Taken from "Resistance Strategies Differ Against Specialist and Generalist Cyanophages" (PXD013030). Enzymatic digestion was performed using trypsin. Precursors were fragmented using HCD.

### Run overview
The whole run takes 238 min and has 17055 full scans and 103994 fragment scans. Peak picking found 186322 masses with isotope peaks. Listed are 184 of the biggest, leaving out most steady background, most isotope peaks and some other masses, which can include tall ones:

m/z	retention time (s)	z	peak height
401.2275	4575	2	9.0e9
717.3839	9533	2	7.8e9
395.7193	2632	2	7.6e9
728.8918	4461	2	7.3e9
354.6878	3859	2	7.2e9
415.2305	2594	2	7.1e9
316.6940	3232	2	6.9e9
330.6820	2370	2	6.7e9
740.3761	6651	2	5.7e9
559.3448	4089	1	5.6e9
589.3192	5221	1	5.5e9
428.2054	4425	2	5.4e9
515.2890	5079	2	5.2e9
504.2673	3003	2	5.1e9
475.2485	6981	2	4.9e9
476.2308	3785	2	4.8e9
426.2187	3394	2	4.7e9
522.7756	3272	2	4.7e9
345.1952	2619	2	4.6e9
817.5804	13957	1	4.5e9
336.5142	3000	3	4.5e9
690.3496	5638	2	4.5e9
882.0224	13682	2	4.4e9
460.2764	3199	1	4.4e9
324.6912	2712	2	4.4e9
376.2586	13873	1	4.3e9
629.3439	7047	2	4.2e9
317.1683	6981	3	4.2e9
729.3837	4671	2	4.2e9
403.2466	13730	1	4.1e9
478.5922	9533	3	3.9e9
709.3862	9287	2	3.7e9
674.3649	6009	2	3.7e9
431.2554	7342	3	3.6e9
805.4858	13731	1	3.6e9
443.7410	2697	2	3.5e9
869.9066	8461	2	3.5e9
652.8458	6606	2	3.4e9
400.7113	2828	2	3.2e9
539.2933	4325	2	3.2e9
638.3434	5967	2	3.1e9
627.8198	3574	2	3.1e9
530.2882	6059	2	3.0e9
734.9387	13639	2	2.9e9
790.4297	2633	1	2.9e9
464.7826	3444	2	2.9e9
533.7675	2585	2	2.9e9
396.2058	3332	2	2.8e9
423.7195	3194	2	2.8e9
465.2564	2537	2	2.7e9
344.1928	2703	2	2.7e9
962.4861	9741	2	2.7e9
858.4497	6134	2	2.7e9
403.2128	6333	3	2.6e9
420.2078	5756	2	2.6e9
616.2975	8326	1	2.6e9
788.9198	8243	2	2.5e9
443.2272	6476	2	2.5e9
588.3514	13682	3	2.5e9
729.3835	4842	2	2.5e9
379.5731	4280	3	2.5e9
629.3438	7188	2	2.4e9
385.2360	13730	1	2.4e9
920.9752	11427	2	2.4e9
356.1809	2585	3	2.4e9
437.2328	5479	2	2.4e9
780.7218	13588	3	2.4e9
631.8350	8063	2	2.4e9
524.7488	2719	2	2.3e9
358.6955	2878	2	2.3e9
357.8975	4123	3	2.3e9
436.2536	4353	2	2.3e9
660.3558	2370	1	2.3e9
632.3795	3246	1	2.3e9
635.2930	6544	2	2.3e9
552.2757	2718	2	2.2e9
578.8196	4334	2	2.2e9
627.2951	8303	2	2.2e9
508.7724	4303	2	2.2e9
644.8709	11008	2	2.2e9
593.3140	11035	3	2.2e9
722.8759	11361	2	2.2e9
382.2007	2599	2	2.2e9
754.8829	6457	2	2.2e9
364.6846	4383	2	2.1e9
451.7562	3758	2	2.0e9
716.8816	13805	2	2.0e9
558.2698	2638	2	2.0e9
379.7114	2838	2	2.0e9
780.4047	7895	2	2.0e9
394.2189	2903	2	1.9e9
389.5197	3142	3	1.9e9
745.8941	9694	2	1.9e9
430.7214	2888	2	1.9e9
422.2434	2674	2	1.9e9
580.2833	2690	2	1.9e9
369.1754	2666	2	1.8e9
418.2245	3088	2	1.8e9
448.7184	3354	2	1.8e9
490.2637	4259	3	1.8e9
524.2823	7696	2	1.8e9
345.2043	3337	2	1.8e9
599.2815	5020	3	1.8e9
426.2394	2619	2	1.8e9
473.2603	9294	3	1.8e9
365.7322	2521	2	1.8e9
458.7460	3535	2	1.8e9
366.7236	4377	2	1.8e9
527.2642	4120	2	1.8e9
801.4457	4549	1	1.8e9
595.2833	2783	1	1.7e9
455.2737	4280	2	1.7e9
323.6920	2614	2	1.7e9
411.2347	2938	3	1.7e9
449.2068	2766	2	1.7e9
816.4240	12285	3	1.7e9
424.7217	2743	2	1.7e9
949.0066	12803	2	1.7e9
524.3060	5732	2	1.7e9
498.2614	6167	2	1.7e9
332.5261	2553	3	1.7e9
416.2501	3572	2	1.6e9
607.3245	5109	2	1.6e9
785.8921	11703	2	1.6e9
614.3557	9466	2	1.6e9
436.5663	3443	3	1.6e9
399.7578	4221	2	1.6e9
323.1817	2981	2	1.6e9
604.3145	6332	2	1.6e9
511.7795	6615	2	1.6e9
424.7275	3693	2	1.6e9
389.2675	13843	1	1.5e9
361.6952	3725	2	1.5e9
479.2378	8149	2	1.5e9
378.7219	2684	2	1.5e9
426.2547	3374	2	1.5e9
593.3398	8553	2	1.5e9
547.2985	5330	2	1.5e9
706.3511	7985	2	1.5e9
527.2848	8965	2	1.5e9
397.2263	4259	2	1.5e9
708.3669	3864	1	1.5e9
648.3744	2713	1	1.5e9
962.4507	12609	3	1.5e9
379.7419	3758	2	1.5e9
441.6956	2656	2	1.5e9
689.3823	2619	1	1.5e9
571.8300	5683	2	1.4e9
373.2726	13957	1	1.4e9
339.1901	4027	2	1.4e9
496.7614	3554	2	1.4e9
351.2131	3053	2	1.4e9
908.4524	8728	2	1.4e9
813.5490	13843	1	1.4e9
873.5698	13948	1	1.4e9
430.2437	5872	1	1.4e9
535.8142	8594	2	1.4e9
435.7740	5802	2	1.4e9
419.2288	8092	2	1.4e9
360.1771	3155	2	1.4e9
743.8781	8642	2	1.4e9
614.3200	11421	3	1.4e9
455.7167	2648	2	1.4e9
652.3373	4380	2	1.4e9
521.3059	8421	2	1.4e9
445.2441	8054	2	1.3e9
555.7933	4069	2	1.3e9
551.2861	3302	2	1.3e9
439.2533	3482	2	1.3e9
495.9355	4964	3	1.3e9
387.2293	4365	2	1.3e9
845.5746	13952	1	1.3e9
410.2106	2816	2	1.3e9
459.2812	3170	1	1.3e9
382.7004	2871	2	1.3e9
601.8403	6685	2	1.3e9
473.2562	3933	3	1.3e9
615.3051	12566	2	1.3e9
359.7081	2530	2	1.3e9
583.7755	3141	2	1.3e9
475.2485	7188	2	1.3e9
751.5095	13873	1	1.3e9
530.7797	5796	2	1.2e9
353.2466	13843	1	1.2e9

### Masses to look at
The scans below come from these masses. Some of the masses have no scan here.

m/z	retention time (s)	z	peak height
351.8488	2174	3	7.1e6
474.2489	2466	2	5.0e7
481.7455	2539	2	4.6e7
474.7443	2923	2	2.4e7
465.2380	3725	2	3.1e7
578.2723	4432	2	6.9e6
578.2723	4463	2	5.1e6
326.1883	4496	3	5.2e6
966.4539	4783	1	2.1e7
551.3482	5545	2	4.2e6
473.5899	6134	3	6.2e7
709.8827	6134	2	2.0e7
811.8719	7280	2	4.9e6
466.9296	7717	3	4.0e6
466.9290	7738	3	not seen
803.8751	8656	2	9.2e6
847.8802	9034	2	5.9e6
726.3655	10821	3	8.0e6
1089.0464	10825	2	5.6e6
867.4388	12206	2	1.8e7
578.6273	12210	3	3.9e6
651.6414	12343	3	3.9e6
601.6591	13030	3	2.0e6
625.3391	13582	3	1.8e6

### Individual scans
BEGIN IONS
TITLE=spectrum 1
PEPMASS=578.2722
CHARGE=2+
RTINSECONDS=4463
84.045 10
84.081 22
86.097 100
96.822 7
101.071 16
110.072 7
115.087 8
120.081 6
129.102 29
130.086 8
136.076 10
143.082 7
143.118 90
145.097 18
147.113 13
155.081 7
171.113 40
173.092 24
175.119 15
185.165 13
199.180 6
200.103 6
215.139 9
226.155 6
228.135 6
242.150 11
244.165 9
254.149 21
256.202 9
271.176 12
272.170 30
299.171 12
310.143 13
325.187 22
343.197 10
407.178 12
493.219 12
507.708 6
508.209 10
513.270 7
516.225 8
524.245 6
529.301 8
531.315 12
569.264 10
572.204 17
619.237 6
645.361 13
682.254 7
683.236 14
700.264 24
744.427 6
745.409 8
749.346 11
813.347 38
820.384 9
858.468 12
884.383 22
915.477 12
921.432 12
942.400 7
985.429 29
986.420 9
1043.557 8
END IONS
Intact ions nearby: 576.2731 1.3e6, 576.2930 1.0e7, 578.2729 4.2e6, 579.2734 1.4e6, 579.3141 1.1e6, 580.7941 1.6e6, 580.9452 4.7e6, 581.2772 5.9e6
Fragment matches:
147.113  y1 +K
310.143  y2 +M[Dioxidation]
572.204  y4 +M[Oxidation]D
700.264  y5 +Q
813.347  y6 +L
407.178  y6^2+
884.383  y7 +A
985.429  y8 +T
493.219  y8^2+
171.113  b2 +GI
343.197  b4 +TA
129.102  y1-H2O
130.086  y1-NH3
508.209  y4-CH4SO
682.254  y5-H2O
683.236  y5-NH3
749.346  y6-CH4SO
820.384  y7-CH4SO
921.432  y8-CH4SO
254.149  b3-H2O
325.187  b4-H2O
143.118  a2
244.165  a3
569.264  p-H2O^2+
145.097  internal TA-CO
155.081  internal TA-H2O
173.092  internal TA
215.139  internal IT
242.150  internal LQ
84.045  imm. Q-NH3
84.081  imm. K-NH3
86.097  imm. L/I
101.071  imm. Q
Best hit: GITALQM[Oxidation]DM[Dioxidation]K (90%)

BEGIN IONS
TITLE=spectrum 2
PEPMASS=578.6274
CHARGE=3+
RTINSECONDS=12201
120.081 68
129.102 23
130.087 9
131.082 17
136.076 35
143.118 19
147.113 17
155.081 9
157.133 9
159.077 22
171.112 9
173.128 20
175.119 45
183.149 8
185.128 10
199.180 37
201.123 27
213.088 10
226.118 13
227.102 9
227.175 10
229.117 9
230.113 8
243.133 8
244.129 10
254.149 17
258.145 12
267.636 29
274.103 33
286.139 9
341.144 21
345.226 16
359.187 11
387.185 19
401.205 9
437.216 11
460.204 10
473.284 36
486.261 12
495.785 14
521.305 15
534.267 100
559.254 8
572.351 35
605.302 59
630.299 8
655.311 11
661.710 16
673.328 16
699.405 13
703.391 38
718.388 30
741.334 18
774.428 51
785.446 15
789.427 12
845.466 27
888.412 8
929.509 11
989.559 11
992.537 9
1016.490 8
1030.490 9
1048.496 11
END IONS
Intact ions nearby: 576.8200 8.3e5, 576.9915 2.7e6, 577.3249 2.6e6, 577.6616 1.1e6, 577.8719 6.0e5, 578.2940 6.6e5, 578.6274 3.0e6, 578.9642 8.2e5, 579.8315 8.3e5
Fragment matches:
175.119  y1 +R
437.216  y3 +FD
534.267  y4 +P
267.636  y4^2+
605.302  y5 +A
718.388  y6 +L
789.427  y7 +A
1048.496  y10 +GSD
159.077  b2 +SA
274.103  b3 +D
387.185  b4 +L
486.261  b5 +V
1016.490  b11
1030.490  y10-H2O
131.082  a2
258.145  internal SLG
120.081  imm. F
Best hit: SADLVSLGSDALAPFDR (99%)

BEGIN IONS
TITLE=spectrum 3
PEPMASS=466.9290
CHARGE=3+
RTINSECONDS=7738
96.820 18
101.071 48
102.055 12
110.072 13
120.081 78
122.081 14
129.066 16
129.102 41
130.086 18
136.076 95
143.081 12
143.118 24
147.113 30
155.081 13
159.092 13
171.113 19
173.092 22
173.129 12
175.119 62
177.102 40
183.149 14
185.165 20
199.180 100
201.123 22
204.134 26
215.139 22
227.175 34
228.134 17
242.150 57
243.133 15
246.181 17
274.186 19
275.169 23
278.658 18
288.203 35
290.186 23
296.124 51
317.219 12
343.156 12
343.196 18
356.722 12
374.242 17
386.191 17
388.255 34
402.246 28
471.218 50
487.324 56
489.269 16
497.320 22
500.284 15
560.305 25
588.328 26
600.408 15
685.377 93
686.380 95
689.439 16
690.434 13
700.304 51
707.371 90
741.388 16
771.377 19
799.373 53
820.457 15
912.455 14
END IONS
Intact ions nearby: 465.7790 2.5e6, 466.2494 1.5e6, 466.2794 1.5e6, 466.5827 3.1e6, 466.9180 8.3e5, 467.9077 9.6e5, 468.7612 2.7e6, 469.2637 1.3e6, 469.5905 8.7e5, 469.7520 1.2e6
Fragment matches:
147.113  y1 +K
246.181  y2 +V
317.219  y3 +A
388.255  y4 +A
487.324  y5 +V
600.408  y6 +I
700.304  b6
799.373  b7 +V
912.455  b8 +I
129.102  y1-H2O
130.086  y1-NH3
771.377  a7
242.150  internal VAA
110.072  imm. H
136.076  imm. Y
Best hit: [Carbamidomethyl]-YAHVGDVIVAAVK (35%) / YAH[Carbamidomethyl]VGDVIVAAVK (25%) / YAHVGD[Carbamidomethyl]VIVAAVK (10%) / other (30%)

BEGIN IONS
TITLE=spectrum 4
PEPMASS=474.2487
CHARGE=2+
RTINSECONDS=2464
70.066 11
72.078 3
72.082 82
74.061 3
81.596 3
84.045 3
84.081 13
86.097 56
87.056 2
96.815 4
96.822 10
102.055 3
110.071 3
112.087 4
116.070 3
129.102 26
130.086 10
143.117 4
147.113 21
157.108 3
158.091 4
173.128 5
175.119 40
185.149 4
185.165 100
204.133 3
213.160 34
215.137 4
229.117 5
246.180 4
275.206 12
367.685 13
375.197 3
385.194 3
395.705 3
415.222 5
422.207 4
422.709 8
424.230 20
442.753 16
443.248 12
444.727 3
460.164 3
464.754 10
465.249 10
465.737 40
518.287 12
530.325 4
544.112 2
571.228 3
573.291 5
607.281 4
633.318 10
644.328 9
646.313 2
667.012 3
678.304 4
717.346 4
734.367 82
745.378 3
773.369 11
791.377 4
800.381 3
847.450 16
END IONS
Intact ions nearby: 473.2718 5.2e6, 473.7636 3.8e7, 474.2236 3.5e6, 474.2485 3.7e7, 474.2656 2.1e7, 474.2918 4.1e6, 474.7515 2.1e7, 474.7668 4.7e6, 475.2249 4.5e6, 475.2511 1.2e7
Fragment matches:
175.119  y1 +R
375.197  y3 +AE
678.304  y6 +SSE
791.377  y7 +I
573.291  b5
644.328  b6 +A
773.369  b7 +E
157.108  y1-H2O
158.091  y1-NH3
745.378  a7
465.249  p-H2O^2+
465.737  p-NH3^2+
84.045  imm. E-H2O
86.097  imm. L/I
102.055  imm. E
112.087  imm. R-NH3
Best hit: RISSEAER (65%) / other (35%)

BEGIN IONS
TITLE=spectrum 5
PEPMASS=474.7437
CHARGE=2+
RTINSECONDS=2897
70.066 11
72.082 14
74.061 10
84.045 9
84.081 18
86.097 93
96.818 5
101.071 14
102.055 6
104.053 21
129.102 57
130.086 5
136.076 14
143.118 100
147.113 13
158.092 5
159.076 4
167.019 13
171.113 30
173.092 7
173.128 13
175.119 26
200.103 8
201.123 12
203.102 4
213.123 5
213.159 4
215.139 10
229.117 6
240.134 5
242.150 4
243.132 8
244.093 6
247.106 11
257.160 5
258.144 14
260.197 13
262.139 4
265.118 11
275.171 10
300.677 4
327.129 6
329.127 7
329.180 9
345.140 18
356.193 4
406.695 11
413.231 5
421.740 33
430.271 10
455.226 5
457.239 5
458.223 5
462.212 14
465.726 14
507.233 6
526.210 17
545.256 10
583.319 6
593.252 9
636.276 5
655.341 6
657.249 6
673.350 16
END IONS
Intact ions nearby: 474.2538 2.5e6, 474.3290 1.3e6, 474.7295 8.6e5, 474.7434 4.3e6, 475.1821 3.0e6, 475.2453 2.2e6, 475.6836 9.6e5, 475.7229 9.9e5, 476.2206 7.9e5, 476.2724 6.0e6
Fragment matches: no ion series assigned
Best hit: unknown

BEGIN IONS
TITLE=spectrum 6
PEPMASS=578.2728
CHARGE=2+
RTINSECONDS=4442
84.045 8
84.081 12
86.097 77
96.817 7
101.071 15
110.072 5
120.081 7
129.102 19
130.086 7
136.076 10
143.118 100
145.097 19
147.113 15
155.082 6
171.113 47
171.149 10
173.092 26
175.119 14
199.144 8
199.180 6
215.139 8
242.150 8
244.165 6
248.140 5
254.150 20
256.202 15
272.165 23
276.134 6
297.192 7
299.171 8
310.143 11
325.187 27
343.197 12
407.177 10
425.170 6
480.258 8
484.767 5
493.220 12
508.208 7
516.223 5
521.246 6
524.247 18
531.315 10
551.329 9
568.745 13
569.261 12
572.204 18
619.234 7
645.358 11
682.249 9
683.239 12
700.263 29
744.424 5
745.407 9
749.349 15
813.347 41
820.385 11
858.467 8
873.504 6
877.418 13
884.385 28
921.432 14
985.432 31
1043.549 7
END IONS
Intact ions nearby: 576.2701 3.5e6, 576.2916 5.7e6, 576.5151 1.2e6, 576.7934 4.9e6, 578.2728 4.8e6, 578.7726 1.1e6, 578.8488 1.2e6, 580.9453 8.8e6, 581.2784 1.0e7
The same precursor as scan 1 and at about the same time. Recurring here: that scan's y2, y4, y5, y6, y6^2+, y7, y8 and y8^2+.
Fragment matches:
147.113  y1 +K
310.143  y2 +M[Dioxidation]
425.170  y3 +D
572.204  y4 +M[Oxidation]
700.263  y5 +Q
813.347  y6 +L
407.177  y6^2+
884.385  y7 +A
985.432  y8 +T
493.220  y8^2+
171.113  b2 +GI
343.197  b4 +TA
129.102  y1-H2O
130.086  y1-NH3
508.208  y4-CH4SO
682.249  y5-H2O
683.239  y5-NH3
749.349  y6-CH4SO
820.385  y7-CH4SO
921.432  y8-CH4SO
254.150  b3-H2O
325.187  b4-H2O
143.118  a2
244.165  a3
569.261  p-H2O^2+
145.097  internal TA-CO
155.082  internal TA-H2O
173.092  internal TA
215.139  internal IT
242.150  internal LQ
84.045  imm. Q-NH3
84.081  imm. K-NH3
86.097  imm. L/I
101.071  imm. Q
Best hit: GITALQM[Oxidation]DM[Dioxidation]K (90%)

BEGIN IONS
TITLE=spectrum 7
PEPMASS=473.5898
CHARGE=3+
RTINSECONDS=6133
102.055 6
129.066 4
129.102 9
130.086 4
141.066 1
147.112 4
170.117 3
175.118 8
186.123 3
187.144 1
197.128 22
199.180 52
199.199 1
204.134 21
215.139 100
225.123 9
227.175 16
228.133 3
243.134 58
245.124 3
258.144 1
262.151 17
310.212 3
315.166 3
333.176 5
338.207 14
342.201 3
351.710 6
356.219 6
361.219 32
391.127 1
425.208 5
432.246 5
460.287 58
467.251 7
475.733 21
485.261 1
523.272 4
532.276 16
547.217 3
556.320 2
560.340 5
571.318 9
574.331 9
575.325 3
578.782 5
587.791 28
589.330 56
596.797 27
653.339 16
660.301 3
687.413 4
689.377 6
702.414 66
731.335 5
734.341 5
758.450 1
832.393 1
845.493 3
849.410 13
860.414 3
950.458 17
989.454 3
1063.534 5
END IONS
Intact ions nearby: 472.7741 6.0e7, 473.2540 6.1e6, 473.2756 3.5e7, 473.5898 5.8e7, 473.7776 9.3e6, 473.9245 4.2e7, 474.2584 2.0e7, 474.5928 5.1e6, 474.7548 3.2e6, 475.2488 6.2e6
Fragment matches:
147.112  y1 +K
204.134  y2 +G
333.176  y3 +E
432.246  y4 +V
560.340  y5 +K
689.377  y6 +E
849.410  y7 +C[Carbamidomethyl]
425.208  y7^2+
950.458  y8 +T
475.733  y8^2+
532.276  y9^2+ +L
596.797  y10^2+ +E
653.339  y11^2+ +L
227.175  b2 +LL
356.219  b3 +E
129.102  y1-H2O
130.086  y1-NH3
186.123  y2-H2O
315.166  y3-H2O
832.393  y7-NH3
523.272  y9-H2O^2+
587.791  y10-H2O^2+
338.207  b3-H2O
485.261  b8-H2O^2+
199.180  a2
391.127  internal TC[Carbamidomethyl]E
102.055  imm. E
Best hit: LLELTC[Carbamidomethyl]EKVEGK (99%)
Another precursor seems to contribute: EILEVVSR, 2+, precursor 472.77. Ions: y1 175.118, b2 243.134, y2 262.151, y3 361.219, y4 460.287, y5 589.330, y6 702.414

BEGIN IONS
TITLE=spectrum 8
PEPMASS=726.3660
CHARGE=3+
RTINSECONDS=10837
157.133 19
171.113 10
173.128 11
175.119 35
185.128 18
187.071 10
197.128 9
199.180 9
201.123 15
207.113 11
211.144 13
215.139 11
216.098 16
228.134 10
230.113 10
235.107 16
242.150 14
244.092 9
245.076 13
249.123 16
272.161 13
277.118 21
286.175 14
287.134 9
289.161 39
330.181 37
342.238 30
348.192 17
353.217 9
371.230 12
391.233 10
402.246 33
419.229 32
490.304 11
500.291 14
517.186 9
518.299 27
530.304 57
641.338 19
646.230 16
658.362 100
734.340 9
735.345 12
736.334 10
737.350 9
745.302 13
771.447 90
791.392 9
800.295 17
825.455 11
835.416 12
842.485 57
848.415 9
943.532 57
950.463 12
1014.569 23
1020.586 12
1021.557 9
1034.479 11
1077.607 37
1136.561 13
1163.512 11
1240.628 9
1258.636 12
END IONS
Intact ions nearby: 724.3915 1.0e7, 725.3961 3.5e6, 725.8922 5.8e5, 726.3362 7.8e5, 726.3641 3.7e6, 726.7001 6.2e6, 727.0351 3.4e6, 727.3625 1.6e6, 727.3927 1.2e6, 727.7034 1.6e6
Fragment matches:
175.119  y1 +R
289.161  y2 +N
402.246  y3 +L
530.304  y4 +Q
658.362  y5 +Q
771.447  y6 +L
842.485  y7 +A
943.532  y8 +T
1014.569  y9 +A
1258.636  y11 +DE
235.107  b2 +FS
348.192  b3 +L
419.229  b4 +A
518.299  b5 +V
791.392  b8 +SGE
848.415  b9 +G
1034.479  b11 +AD
1163.512  b12 +E
641.338  y5-NH3
825.455  y7-NH3
1240.628  y11-H2O
330.181  b3-H2O
500.291  b5-H2O
207.113  a2
391.233  a4
490.304  a5
157.133  internal LA-CO
171.113  internal AV
173.128  internal SL-CO
185.128  internal LA
187.071  internal GE
201.123  internal SL
228.134  internal LN
242.150  internal LQ
244.092  internal GEG
245.076  internal DE
272.161  internal SLA
286.175  internal TAL
371.230  internal SLAV
Best hit: FSLAVSGEGADEATALQQLNR (99%)

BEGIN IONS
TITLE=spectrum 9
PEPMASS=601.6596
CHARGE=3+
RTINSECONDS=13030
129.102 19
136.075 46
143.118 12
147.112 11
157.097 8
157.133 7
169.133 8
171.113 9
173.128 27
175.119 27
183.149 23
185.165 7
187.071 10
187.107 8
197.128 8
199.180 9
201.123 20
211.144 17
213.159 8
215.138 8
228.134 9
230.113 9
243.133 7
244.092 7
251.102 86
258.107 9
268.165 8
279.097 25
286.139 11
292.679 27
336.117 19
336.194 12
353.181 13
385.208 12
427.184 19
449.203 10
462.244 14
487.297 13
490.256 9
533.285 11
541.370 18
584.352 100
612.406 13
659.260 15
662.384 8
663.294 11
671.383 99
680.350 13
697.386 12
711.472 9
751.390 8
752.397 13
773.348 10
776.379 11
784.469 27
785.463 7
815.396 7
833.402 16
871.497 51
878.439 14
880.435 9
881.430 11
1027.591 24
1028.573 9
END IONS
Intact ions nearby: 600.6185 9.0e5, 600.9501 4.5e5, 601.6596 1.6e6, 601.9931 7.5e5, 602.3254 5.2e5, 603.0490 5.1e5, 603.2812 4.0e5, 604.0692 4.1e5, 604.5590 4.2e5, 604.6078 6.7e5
Fragment matches:
175.119  y1 +R
487.297  y4 +AQI
584.352  y5 +P
292.679  y5^2+
671.383  y6 +S
336.194  y6^2+
784.469  y7 +I
871.497  y8 +S
1027.591  y10 +GV
279.097  b2 +DY
336.117  b3 +G
449.203  b4 +L
663.294  b6 +DV
776.379  b7 +L
833.402  b8 +G
815.396  b8-H2O
251.102  a2
129.102  internal GV-CO
143.118  internal GL-CO
157.097  internal GV
171.113  internal GL
173.128  internal SI-CO
185.165  internal VL-CO
187.107  internal VS
201.123  internal SI
213.159  internal VL
286.139  internal GLD
385.208  internal GLDV
136.075  imm. Y
Best hit: DYGLDVLGVSISPAQIR (99%)

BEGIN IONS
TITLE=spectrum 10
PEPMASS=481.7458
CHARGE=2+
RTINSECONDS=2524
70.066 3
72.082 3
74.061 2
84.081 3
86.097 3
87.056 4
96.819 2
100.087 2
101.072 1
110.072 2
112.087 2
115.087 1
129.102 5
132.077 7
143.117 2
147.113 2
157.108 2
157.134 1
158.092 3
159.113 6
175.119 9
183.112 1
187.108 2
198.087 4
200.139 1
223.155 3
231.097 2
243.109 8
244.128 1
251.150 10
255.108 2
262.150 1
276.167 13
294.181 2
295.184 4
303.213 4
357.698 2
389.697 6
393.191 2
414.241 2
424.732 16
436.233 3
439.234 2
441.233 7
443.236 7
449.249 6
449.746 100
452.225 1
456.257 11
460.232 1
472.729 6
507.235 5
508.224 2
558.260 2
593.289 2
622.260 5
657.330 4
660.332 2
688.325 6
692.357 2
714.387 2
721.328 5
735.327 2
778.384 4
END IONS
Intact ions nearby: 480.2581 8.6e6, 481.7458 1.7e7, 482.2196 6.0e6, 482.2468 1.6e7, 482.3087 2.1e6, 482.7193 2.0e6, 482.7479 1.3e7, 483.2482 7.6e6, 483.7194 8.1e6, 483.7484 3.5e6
Fragment matches:
175.119  y1 +R
507.235  y4 +QGM[Oxidation]
622.260  y5 +D
456.257  b4
157.108  y1-H2O
158.092  y1-NH3
443.236  y4-CH4SO
558.260  y5-CH4SO
439.234  b4-NH3
449.746  p-CH4SO^2+
86.097  imm. L/I
101.072  imm. Q
112.087  imm. R-NH3
Best hit: RALDQGM[Oxidation]R (90%)

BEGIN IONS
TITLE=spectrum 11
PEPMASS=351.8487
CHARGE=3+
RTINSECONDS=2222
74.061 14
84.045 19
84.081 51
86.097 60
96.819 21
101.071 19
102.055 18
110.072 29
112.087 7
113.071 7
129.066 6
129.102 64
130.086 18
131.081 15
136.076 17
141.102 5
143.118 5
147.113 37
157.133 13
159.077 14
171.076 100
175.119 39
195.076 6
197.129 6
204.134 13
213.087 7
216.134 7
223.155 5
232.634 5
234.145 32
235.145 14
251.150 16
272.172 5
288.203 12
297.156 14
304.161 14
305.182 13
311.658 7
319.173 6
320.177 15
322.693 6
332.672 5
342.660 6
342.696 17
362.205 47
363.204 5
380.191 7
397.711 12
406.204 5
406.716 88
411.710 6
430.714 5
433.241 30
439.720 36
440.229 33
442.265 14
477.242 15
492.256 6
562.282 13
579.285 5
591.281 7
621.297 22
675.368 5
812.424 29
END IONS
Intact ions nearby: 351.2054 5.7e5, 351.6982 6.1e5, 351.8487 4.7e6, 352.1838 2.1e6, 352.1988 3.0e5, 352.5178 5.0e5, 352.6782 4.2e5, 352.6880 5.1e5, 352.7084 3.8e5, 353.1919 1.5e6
Fragment matches: no ion series assigned
Best hit: no reliable match

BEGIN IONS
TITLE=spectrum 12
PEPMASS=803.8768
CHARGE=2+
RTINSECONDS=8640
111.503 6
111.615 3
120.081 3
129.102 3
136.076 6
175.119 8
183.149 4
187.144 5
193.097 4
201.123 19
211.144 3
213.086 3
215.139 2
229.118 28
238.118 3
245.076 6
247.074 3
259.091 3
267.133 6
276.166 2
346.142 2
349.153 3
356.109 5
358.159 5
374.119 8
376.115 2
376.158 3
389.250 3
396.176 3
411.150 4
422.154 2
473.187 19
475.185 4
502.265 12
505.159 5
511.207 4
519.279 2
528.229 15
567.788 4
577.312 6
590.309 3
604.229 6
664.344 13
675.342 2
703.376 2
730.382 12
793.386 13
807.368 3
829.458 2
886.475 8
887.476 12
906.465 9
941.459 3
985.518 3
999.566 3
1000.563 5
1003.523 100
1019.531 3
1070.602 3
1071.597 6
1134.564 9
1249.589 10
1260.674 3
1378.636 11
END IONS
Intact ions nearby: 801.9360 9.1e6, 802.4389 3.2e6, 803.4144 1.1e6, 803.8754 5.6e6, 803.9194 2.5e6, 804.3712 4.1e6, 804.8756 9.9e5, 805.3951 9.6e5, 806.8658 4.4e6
Fragment matches:
175.119  y1 +R
276.166  y2 +T
389.250  y3 +L
577.312  y5 +GM
664.344  y6 +S
793.386  y7 +E
906.465  y8 +I
1003.523  y9 +P
502.265  y9^2+
1134.564  y10 +M
567.788  y10^2+
1249.589  y11 +D
1378.636  y12 +E
229.118  b2 +VE
358.159  b3 +E
473.187  b4 +D
604.229  b5 +M
985.518  y9-H2O
201.123  a2
183.149  internal PI-CO
187.144  internal LT-CO
211.144  internal PI
215.139  internal LT
245.076  internal ED
247.074  internal DM
259.091  internal EE
356.109  internal EED-H2O
374.119  internal EED
376.115  internal EDM
505.159  internal EEDM
Best hit: VEEDMPIESGMLTR (99%)

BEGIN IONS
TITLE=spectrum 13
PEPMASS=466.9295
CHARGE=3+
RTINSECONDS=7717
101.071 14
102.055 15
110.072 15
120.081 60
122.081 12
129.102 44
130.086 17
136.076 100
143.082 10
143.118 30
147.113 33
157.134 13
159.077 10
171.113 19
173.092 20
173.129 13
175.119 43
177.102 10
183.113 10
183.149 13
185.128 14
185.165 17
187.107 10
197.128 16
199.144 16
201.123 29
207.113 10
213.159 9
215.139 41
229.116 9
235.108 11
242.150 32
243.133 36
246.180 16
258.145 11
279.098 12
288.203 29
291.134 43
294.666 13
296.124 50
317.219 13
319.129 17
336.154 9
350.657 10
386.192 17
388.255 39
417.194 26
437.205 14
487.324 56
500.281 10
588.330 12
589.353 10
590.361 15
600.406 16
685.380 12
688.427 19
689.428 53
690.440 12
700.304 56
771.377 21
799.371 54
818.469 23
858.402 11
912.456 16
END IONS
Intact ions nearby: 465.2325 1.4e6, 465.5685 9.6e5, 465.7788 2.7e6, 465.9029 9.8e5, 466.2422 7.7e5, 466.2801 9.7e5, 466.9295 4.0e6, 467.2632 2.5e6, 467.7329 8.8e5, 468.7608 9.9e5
Fragment matches:
147.113  y1 +K
246.180  y2 +V
317.219  y3 +A
388.255  y4 +A
487.324  y5 +V
600.406  y6 +I
235.108  b2 +YA
700.304  b6
350.657  b6^2+
799.371  b7 +V
912.456  b8 +I
129.102  y1-H2O
130.086  y1-NH3
207.113  a2
771.377  a7
242.150  internal VAA
110.072  imm. H
136.076  imm. Y
Best hit: YAH[Carbamidomethyl]VGDVIVAAVK (45%) / YAHVGD[Carbamidomethyl]VIVAAVK (15%) / [Carbamidomethyl]-YAHVGDVIVAAVK (10%) / other (30%)

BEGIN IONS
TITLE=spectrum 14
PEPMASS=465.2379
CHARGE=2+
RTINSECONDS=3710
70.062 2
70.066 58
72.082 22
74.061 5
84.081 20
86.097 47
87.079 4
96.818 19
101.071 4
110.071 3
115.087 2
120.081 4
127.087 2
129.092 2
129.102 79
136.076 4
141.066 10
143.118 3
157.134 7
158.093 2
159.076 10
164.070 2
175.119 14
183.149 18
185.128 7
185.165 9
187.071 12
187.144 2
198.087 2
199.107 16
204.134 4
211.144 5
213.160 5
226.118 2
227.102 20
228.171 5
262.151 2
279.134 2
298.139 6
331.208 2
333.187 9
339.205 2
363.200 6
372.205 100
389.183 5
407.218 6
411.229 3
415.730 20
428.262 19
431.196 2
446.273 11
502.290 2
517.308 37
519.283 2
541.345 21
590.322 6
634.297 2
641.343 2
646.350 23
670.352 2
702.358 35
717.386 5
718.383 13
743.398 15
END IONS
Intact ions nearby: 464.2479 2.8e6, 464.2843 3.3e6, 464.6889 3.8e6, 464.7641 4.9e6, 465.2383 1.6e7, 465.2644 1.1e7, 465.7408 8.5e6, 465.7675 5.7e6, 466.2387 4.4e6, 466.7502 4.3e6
Fragment matches:
175.119  y1 +R
262.151  y2 +S
333.187  y3 +A
446.273  y4 +L
517.308  y5 +A
646.350  y6 +E
743.398  y7 +P
372.205  y7^2+
187.071  b2 +AD
158.093  y1-NH3
428.262  y4-H2O
363.200  y7-H2O^2+
159.076  a2
157.134  internal AL-CO
185.128  internal AL
199.107  internal PE-CO
227.102  internal PE
298.139  internal PEA
70.066  imm. P
86.097  imm. L/I
Best hit: ADPEALASR (99%)

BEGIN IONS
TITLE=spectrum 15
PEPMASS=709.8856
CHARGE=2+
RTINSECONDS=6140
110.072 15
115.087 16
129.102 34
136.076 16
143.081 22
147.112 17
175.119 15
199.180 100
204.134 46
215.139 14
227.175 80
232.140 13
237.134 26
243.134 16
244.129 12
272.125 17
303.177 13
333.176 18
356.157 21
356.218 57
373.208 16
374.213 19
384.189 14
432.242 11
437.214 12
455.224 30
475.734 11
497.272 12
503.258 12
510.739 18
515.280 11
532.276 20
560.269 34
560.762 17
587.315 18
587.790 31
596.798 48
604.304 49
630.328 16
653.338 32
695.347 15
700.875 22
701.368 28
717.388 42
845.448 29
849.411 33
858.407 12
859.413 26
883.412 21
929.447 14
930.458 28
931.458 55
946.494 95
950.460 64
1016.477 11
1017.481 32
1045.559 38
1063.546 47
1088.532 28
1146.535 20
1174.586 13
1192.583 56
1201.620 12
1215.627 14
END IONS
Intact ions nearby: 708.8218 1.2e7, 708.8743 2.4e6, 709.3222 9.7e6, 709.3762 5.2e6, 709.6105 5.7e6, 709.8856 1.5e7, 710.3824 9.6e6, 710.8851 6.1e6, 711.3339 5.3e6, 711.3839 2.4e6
Same neutral mass as scan 7, at another charge and at about the same time. The peaks in common include that scan's y3, y4, y7, y8, y8^2+, y9^2+, y10^2+ and y11^2+.
Fragment matches:
147.112  y1 +K
204.134  y2 +G
333.176  y3 +E
432.242  y4 +V
849.411  y7 +C[Carbamidomethyl]EK
950.460  y8 +T
475.734  y8^2+
1063.546  y9 +L
532.276  y9^2+
1192.583  y10 +E
596.798  y10^2+
653.338  y11^2+ +L
227.175  b2 +LL
356.218  b3 +E
1215.627  b10
129.102  y1-H2O
1174.586  y10-H2O
587.790  y10-H2O^2+
199.180  a2
700.875  p-H2O^2+
701.368  p-NH3^2+
215.139  internal LT
243.134  internal LE
Best hit: LLELTC[Carbamidomethyl]EKVEGK (90%)

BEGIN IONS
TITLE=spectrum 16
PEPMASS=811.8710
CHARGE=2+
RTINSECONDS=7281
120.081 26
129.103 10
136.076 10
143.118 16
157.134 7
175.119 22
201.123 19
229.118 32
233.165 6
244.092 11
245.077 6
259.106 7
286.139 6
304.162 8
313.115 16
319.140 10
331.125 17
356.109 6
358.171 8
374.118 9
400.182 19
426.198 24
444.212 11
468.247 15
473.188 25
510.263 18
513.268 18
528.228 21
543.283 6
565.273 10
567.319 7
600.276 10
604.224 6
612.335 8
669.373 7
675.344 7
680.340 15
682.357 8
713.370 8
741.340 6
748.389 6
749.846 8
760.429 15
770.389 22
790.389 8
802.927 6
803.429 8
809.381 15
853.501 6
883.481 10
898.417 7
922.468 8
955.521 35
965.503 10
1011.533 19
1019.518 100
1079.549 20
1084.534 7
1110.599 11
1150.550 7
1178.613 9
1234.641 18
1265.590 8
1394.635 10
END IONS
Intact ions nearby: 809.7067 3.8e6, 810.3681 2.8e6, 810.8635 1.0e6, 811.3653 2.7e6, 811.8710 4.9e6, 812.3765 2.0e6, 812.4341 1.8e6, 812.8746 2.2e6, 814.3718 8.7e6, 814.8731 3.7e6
Compared with scan 12, this peptide measures about 15.99 Da heavier. Shared peaks include scan 12's b2, b4, b5 and y1. Shifted by that mass, divided by the ion's charge: scan 12's y6 to 680.340, y7 to 809.381, y8 to 922.468, y9 to 1019.518, y9^2+ to 510.263.
Fragment matches:
175.119  y1 +R
680.340  y6
809.381  y7 +E
922.468  y8 +I
1019.518  y9 +P
510.263  y9^2+
1150.550  y10 +M
1265.590  y11 +D
1394.635  y12 +E
229.118  b2 +VE
473.188  b4 +ED
604.224  b5 +M
955.521  y9-CH4SO
201.123  a2
356.109  internal EED-H2O
374.118  internal EED
Best hit: VEEDMPIESGM[Oxidation]LTR (99%)

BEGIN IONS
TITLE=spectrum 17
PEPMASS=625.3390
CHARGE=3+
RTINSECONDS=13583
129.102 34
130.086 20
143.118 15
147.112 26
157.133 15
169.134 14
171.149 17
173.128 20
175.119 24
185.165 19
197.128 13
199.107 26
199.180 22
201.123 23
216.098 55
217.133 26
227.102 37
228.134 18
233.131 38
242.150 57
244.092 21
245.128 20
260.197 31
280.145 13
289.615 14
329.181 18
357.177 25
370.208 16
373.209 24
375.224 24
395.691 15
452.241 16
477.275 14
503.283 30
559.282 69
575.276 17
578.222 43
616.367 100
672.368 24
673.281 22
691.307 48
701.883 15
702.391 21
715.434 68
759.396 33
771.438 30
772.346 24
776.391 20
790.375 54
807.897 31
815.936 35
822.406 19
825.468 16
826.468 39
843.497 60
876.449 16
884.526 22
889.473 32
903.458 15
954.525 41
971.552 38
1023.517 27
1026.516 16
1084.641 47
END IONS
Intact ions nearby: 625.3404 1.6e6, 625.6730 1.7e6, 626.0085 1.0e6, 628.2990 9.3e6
Fragment matches:
147.112  y1 +K
260.197  y2 +L
375.224  y3 +D
503.283  y4 +Q
616.367  y5 +L
715.434  y6 +V
843.497  y7 +Q
971.552  y8 +Q
1084.641  y9 +L
216.098  b2 +SQ
578.222  b5 +SQM[Oxidation]
691.307  b6 +L
790.375  b7 +V
903.458  b8 +L
129.102  y1-H2O
130.086  y1-NH3
826.468  y7-NH3
954.525  y8-NH3
477.275  y8-H2O^2+
228.134  internal QV
242.150  internal LQ
244.092  internal QD
357.177  internal LQD
370.208  internal LQQ
Best hit: SQSQM[Oxidation]LVLQQVLQDLK (99%)

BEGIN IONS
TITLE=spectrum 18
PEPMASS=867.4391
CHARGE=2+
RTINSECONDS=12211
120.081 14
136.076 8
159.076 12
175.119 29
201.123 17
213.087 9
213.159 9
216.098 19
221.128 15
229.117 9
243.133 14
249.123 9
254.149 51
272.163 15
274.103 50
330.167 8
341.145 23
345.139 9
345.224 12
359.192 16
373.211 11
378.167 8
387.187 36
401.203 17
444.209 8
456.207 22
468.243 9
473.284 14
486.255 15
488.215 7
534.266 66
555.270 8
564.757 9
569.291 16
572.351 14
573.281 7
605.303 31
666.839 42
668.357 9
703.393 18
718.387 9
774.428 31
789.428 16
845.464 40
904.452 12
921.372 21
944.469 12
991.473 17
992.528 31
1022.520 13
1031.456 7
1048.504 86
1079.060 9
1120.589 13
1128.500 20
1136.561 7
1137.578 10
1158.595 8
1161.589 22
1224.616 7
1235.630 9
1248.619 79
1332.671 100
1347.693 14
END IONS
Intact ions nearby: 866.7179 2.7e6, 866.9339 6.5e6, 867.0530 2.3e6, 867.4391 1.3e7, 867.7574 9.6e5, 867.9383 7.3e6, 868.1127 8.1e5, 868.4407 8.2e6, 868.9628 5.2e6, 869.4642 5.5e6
The same neutral mass as scan 2, at another charge and at about the same time. The peaks in common include scan 2's b4, b5, y1, y4, y5, y6, y7 and y10.
Fragment matches:
175.119  y1 +R
534.266  y4 +PFD
605.303  y5 +A
718.387  y6 +L
789.428  y7 +A
904.452  y8 +D
1048.504  y10 +GS
1161.589  y11 +L
1248.619  y12 +S
1347.693  y13 +V
159.076  b2 +SA
274.103  b3 +D
387.187  b4 +L
486.255  b5 +V
468.243  b5-H2O
668.357  b7-H2O
359.192  a4
201.123  internal SL
213.159  internal LV
229.117  internal DL
120.081  imm. F
Best hit: SADLVSLGSDALAPFDR (99%)

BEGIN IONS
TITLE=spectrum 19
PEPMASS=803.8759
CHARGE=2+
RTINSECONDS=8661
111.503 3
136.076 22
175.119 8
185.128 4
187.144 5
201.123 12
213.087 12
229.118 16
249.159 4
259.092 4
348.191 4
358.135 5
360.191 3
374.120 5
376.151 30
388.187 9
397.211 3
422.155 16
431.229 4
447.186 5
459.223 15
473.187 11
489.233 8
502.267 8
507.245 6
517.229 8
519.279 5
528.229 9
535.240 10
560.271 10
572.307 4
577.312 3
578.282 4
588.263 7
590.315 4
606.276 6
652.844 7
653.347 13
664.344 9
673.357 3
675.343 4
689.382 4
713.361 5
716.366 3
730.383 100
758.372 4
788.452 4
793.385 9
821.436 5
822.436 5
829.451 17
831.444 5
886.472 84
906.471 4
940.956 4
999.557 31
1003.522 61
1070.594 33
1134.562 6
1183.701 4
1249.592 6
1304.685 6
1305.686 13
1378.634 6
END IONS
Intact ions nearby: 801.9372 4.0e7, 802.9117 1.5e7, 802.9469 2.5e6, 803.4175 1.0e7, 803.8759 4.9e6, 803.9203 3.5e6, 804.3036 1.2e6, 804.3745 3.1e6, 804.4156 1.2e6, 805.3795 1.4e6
Same precursor as scan 12 and at about the same time. The peaks in common include that scan's y6, y7, y8, y9, y9^2+, y10, y11 and y12.
Fragment matches:
175.119  y1 +R
577.312  y5
664.344  y6 +S
793.385  y7 +E
906.471  y8 +I
1003.522  y9 +P
502.267  y9^2+
1134.562  y10 +M
1249.592  y11 +D
1378.634  y12 +E
229.118  b2 +VE
473.187  b4 +ED
201.123  a2
374.120  internal EED
Best hit: VEEDMPIESGMLTR (99%)

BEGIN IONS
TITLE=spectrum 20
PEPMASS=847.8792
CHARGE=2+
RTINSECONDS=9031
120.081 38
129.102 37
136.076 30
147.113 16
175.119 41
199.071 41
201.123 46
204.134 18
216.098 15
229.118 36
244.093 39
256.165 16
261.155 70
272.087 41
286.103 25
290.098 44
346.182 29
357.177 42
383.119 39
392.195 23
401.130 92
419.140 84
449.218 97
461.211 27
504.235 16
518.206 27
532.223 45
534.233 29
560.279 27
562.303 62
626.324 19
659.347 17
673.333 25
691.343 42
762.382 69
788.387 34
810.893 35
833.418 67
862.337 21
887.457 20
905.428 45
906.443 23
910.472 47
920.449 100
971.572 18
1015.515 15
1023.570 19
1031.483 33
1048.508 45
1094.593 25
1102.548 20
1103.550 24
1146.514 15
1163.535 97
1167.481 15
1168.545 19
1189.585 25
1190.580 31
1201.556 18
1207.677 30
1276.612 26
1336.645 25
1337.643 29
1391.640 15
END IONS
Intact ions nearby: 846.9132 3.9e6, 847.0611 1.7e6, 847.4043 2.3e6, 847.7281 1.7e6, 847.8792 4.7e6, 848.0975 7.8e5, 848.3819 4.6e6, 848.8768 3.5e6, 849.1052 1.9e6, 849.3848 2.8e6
Fragment matches:
147.113  y1 +K
204.134  y2 +G
261.155  y3 +G
392.195  y4 +M
449.218  y5 +G
562.303  y6 +L
691.343  y7 +E
762.382  y8 +A
833.418  y9 +A
920.449  y10 +S
1048.508  y11 +Q
1163.535  y12 +D
1276.612  y13 +L
1391.640  y14 +D
419.140  b4
532.223  b5 +L
862.337  b8 +DQS
129.102  y1-H2O
673.333  y7-H2O
1031.483  y11-NH3
1146.514  y12-NH3
199.071  b2-H2O
286.103  b3-H2O
401.130  b4-H2O
201.123  internal DL-CO
216.098  internal QS
229.118  internal DL
244.093  internal DQ
272.087  internal SSD-H2O
290.098  internal SSD
357.177  internal LDQ
Best hit: [Acetyl]-SSSDLDQSAAELGMGGK (99%)

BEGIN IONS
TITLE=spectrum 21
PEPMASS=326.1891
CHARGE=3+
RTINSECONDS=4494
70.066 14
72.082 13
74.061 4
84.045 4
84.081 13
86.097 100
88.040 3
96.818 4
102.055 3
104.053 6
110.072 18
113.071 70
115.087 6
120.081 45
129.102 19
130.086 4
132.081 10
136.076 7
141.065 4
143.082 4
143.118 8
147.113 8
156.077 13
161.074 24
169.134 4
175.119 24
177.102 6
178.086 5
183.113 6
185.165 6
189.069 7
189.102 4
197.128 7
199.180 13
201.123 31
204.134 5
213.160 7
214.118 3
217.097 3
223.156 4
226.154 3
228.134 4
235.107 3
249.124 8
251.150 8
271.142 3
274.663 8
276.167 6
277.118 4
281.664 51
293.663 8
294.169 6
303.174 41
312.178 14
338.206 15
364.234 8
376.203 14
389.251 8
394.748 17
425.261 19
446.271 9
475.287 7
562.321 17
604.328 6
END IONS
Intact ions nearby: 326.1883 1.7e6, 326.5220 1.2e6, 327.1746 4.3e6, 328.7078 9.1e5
Fragment matches:
175.119  y1 +R
312.178  y2 +H
425.261  y3 +I
562.321  y4 +H
281.664  y4^2+
338.206  y5^2+ +L
394.748  y6^2+ +L
189.069  b2 +GM
294.169  y2-H2O
161.074  a2
364.234  internal LLH
86.097  imm. L/I
104.053  imm. M
110.072  imm. H
Best hit: GMLLHIHR (99%)

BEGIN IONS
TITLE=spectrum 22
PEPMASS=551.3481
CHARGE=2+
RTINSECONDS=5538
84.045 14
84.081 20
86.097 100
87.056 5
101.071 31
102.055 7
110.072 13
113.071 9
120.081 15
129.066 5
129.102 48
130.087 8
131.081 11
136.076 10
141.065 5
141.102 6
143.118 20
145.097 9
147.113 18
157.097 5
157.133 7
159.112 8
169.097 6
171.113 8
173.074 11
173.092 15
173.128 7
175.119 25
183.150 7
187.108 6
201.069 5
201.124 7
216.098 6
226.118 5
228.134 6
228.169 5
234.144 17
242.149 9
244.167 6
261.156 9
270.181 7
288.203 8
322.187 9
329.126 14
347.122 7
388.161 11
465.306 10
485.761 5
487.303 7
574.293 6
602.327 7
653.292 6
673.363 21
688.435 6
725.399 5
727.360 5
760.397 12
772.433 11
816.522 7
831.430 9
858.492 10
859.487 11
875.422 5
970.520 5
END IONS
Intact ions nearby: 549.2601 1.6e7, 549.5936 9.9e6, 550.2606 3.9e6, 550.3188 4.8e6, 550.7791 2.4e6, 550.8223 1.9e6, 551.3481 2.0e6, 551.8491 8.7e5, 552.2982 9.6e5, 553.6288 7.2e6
Fragment matches:
147.113  y1 +K
234.144  y2 +S
816.522  y7
465.306  y8^2+ +L
173.092  b2 +TA
129.102  y1-H2O
130.087  y1-NH3
145.097  a2
84.045  imm. E-H2O
84.081  imm. K-NH3
86.097  imm. L/I
102.055  imm. E
Best hit: TALKEVLISK (99%)

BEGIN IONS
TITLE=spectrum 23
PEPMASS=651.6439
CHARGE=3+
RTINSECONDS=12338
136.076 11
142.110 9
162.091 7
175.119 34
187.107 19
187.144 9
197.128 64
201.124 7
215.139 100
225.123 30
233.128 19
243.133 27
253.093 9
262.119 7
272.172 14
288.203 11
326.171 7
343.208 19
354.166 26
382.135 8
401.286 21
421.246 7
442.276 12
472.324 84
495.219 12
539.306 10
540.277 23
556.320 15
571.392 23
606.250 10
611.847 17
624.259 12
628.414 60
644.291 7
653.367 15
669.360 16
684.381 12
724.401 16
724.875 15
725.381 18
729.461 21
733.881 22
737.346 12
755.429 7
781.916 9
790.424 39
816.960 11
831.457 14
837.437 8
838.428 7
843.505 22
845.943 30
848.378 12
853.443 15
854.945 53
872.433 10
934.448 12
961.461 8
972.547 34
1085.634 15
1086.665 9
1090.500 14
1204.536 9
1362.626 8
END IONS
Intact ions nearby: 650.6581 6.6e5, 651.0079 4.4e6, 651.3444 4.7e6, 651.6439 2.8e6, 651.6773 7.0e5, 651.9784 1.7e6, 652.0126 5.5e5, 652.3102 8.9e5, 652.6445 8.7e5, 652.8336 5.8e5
Fragment matches:
175.119  y1 +R
272.172  y2 +P
343.208  y3 +A
442.276  y4 +V
556.320  y5 +N
684.381  y6 +Q
755.429  y7 +A
606.250  b5-NH3
187.107  a2
Best hit: DVFNFMLSDEAQNVAPR (90%)
Another precursor seems to contribute: EIELEDHIENTGVALIR, 3+, precursor 651.01. Ions: b2 243.133, y2 288.203, y3 401.286, y4 472.324, y5 571.392, y6 628.414, y7 729.461, y8 843.505, y9 972.547, y10 1085.634

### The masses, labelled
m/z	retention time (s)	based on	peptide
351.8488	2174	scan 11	unassigned
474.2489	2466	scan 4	RISSEAER (uncertain)
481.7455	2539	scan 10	RALDQGM[Oxidation]R
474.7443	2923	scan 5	unassigned
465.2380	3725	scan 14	ADPEALASR
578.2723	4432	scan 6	GITALQM[Oxidation]DM[Dioxidation]K
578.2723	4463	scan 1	GITALQM[Oxidation]DM[Dioxidation]K
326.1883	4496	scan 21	GMLLHIHR
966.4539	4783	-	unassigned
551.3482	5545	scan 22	TALKEVLISK
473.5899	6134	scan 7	LLELTC[Carbamidomethyl]EKVEGK
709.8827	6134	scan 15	LLELTC[Carbamidomethyl]EKVEGK
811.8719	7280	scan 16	VEEDMPIESGM[Oxidation]LTR
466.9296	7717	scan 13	YAH[Carbamidomethyl]VGDVIVAAVK (only a guess)
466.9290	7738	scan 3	[Carbamidomethyl]-YAHVGDVIVAAVK (only a guess)
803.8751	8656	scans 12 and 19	VEEDMPIESGMLTR
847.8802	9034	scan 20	[Acetyl]-SSSDLDQSAAELGMGGK
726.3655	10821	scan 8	FSLAVSGEGADEATALQQLNR
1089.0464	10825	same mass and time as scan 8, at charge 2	FSLAVSGEGADEATALQQLNR
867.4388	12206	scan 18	SADLVSLGSDALAPFDR
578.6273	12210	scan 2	SADLVSLGSDALAPFDR
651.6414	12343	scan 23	DVFNFMLSDEAQNVAPR
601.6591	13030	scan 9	DYGLDVLGVSISPAQIR
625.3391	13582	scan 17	SQSQM[Oxidation]LVLQQVLQDLK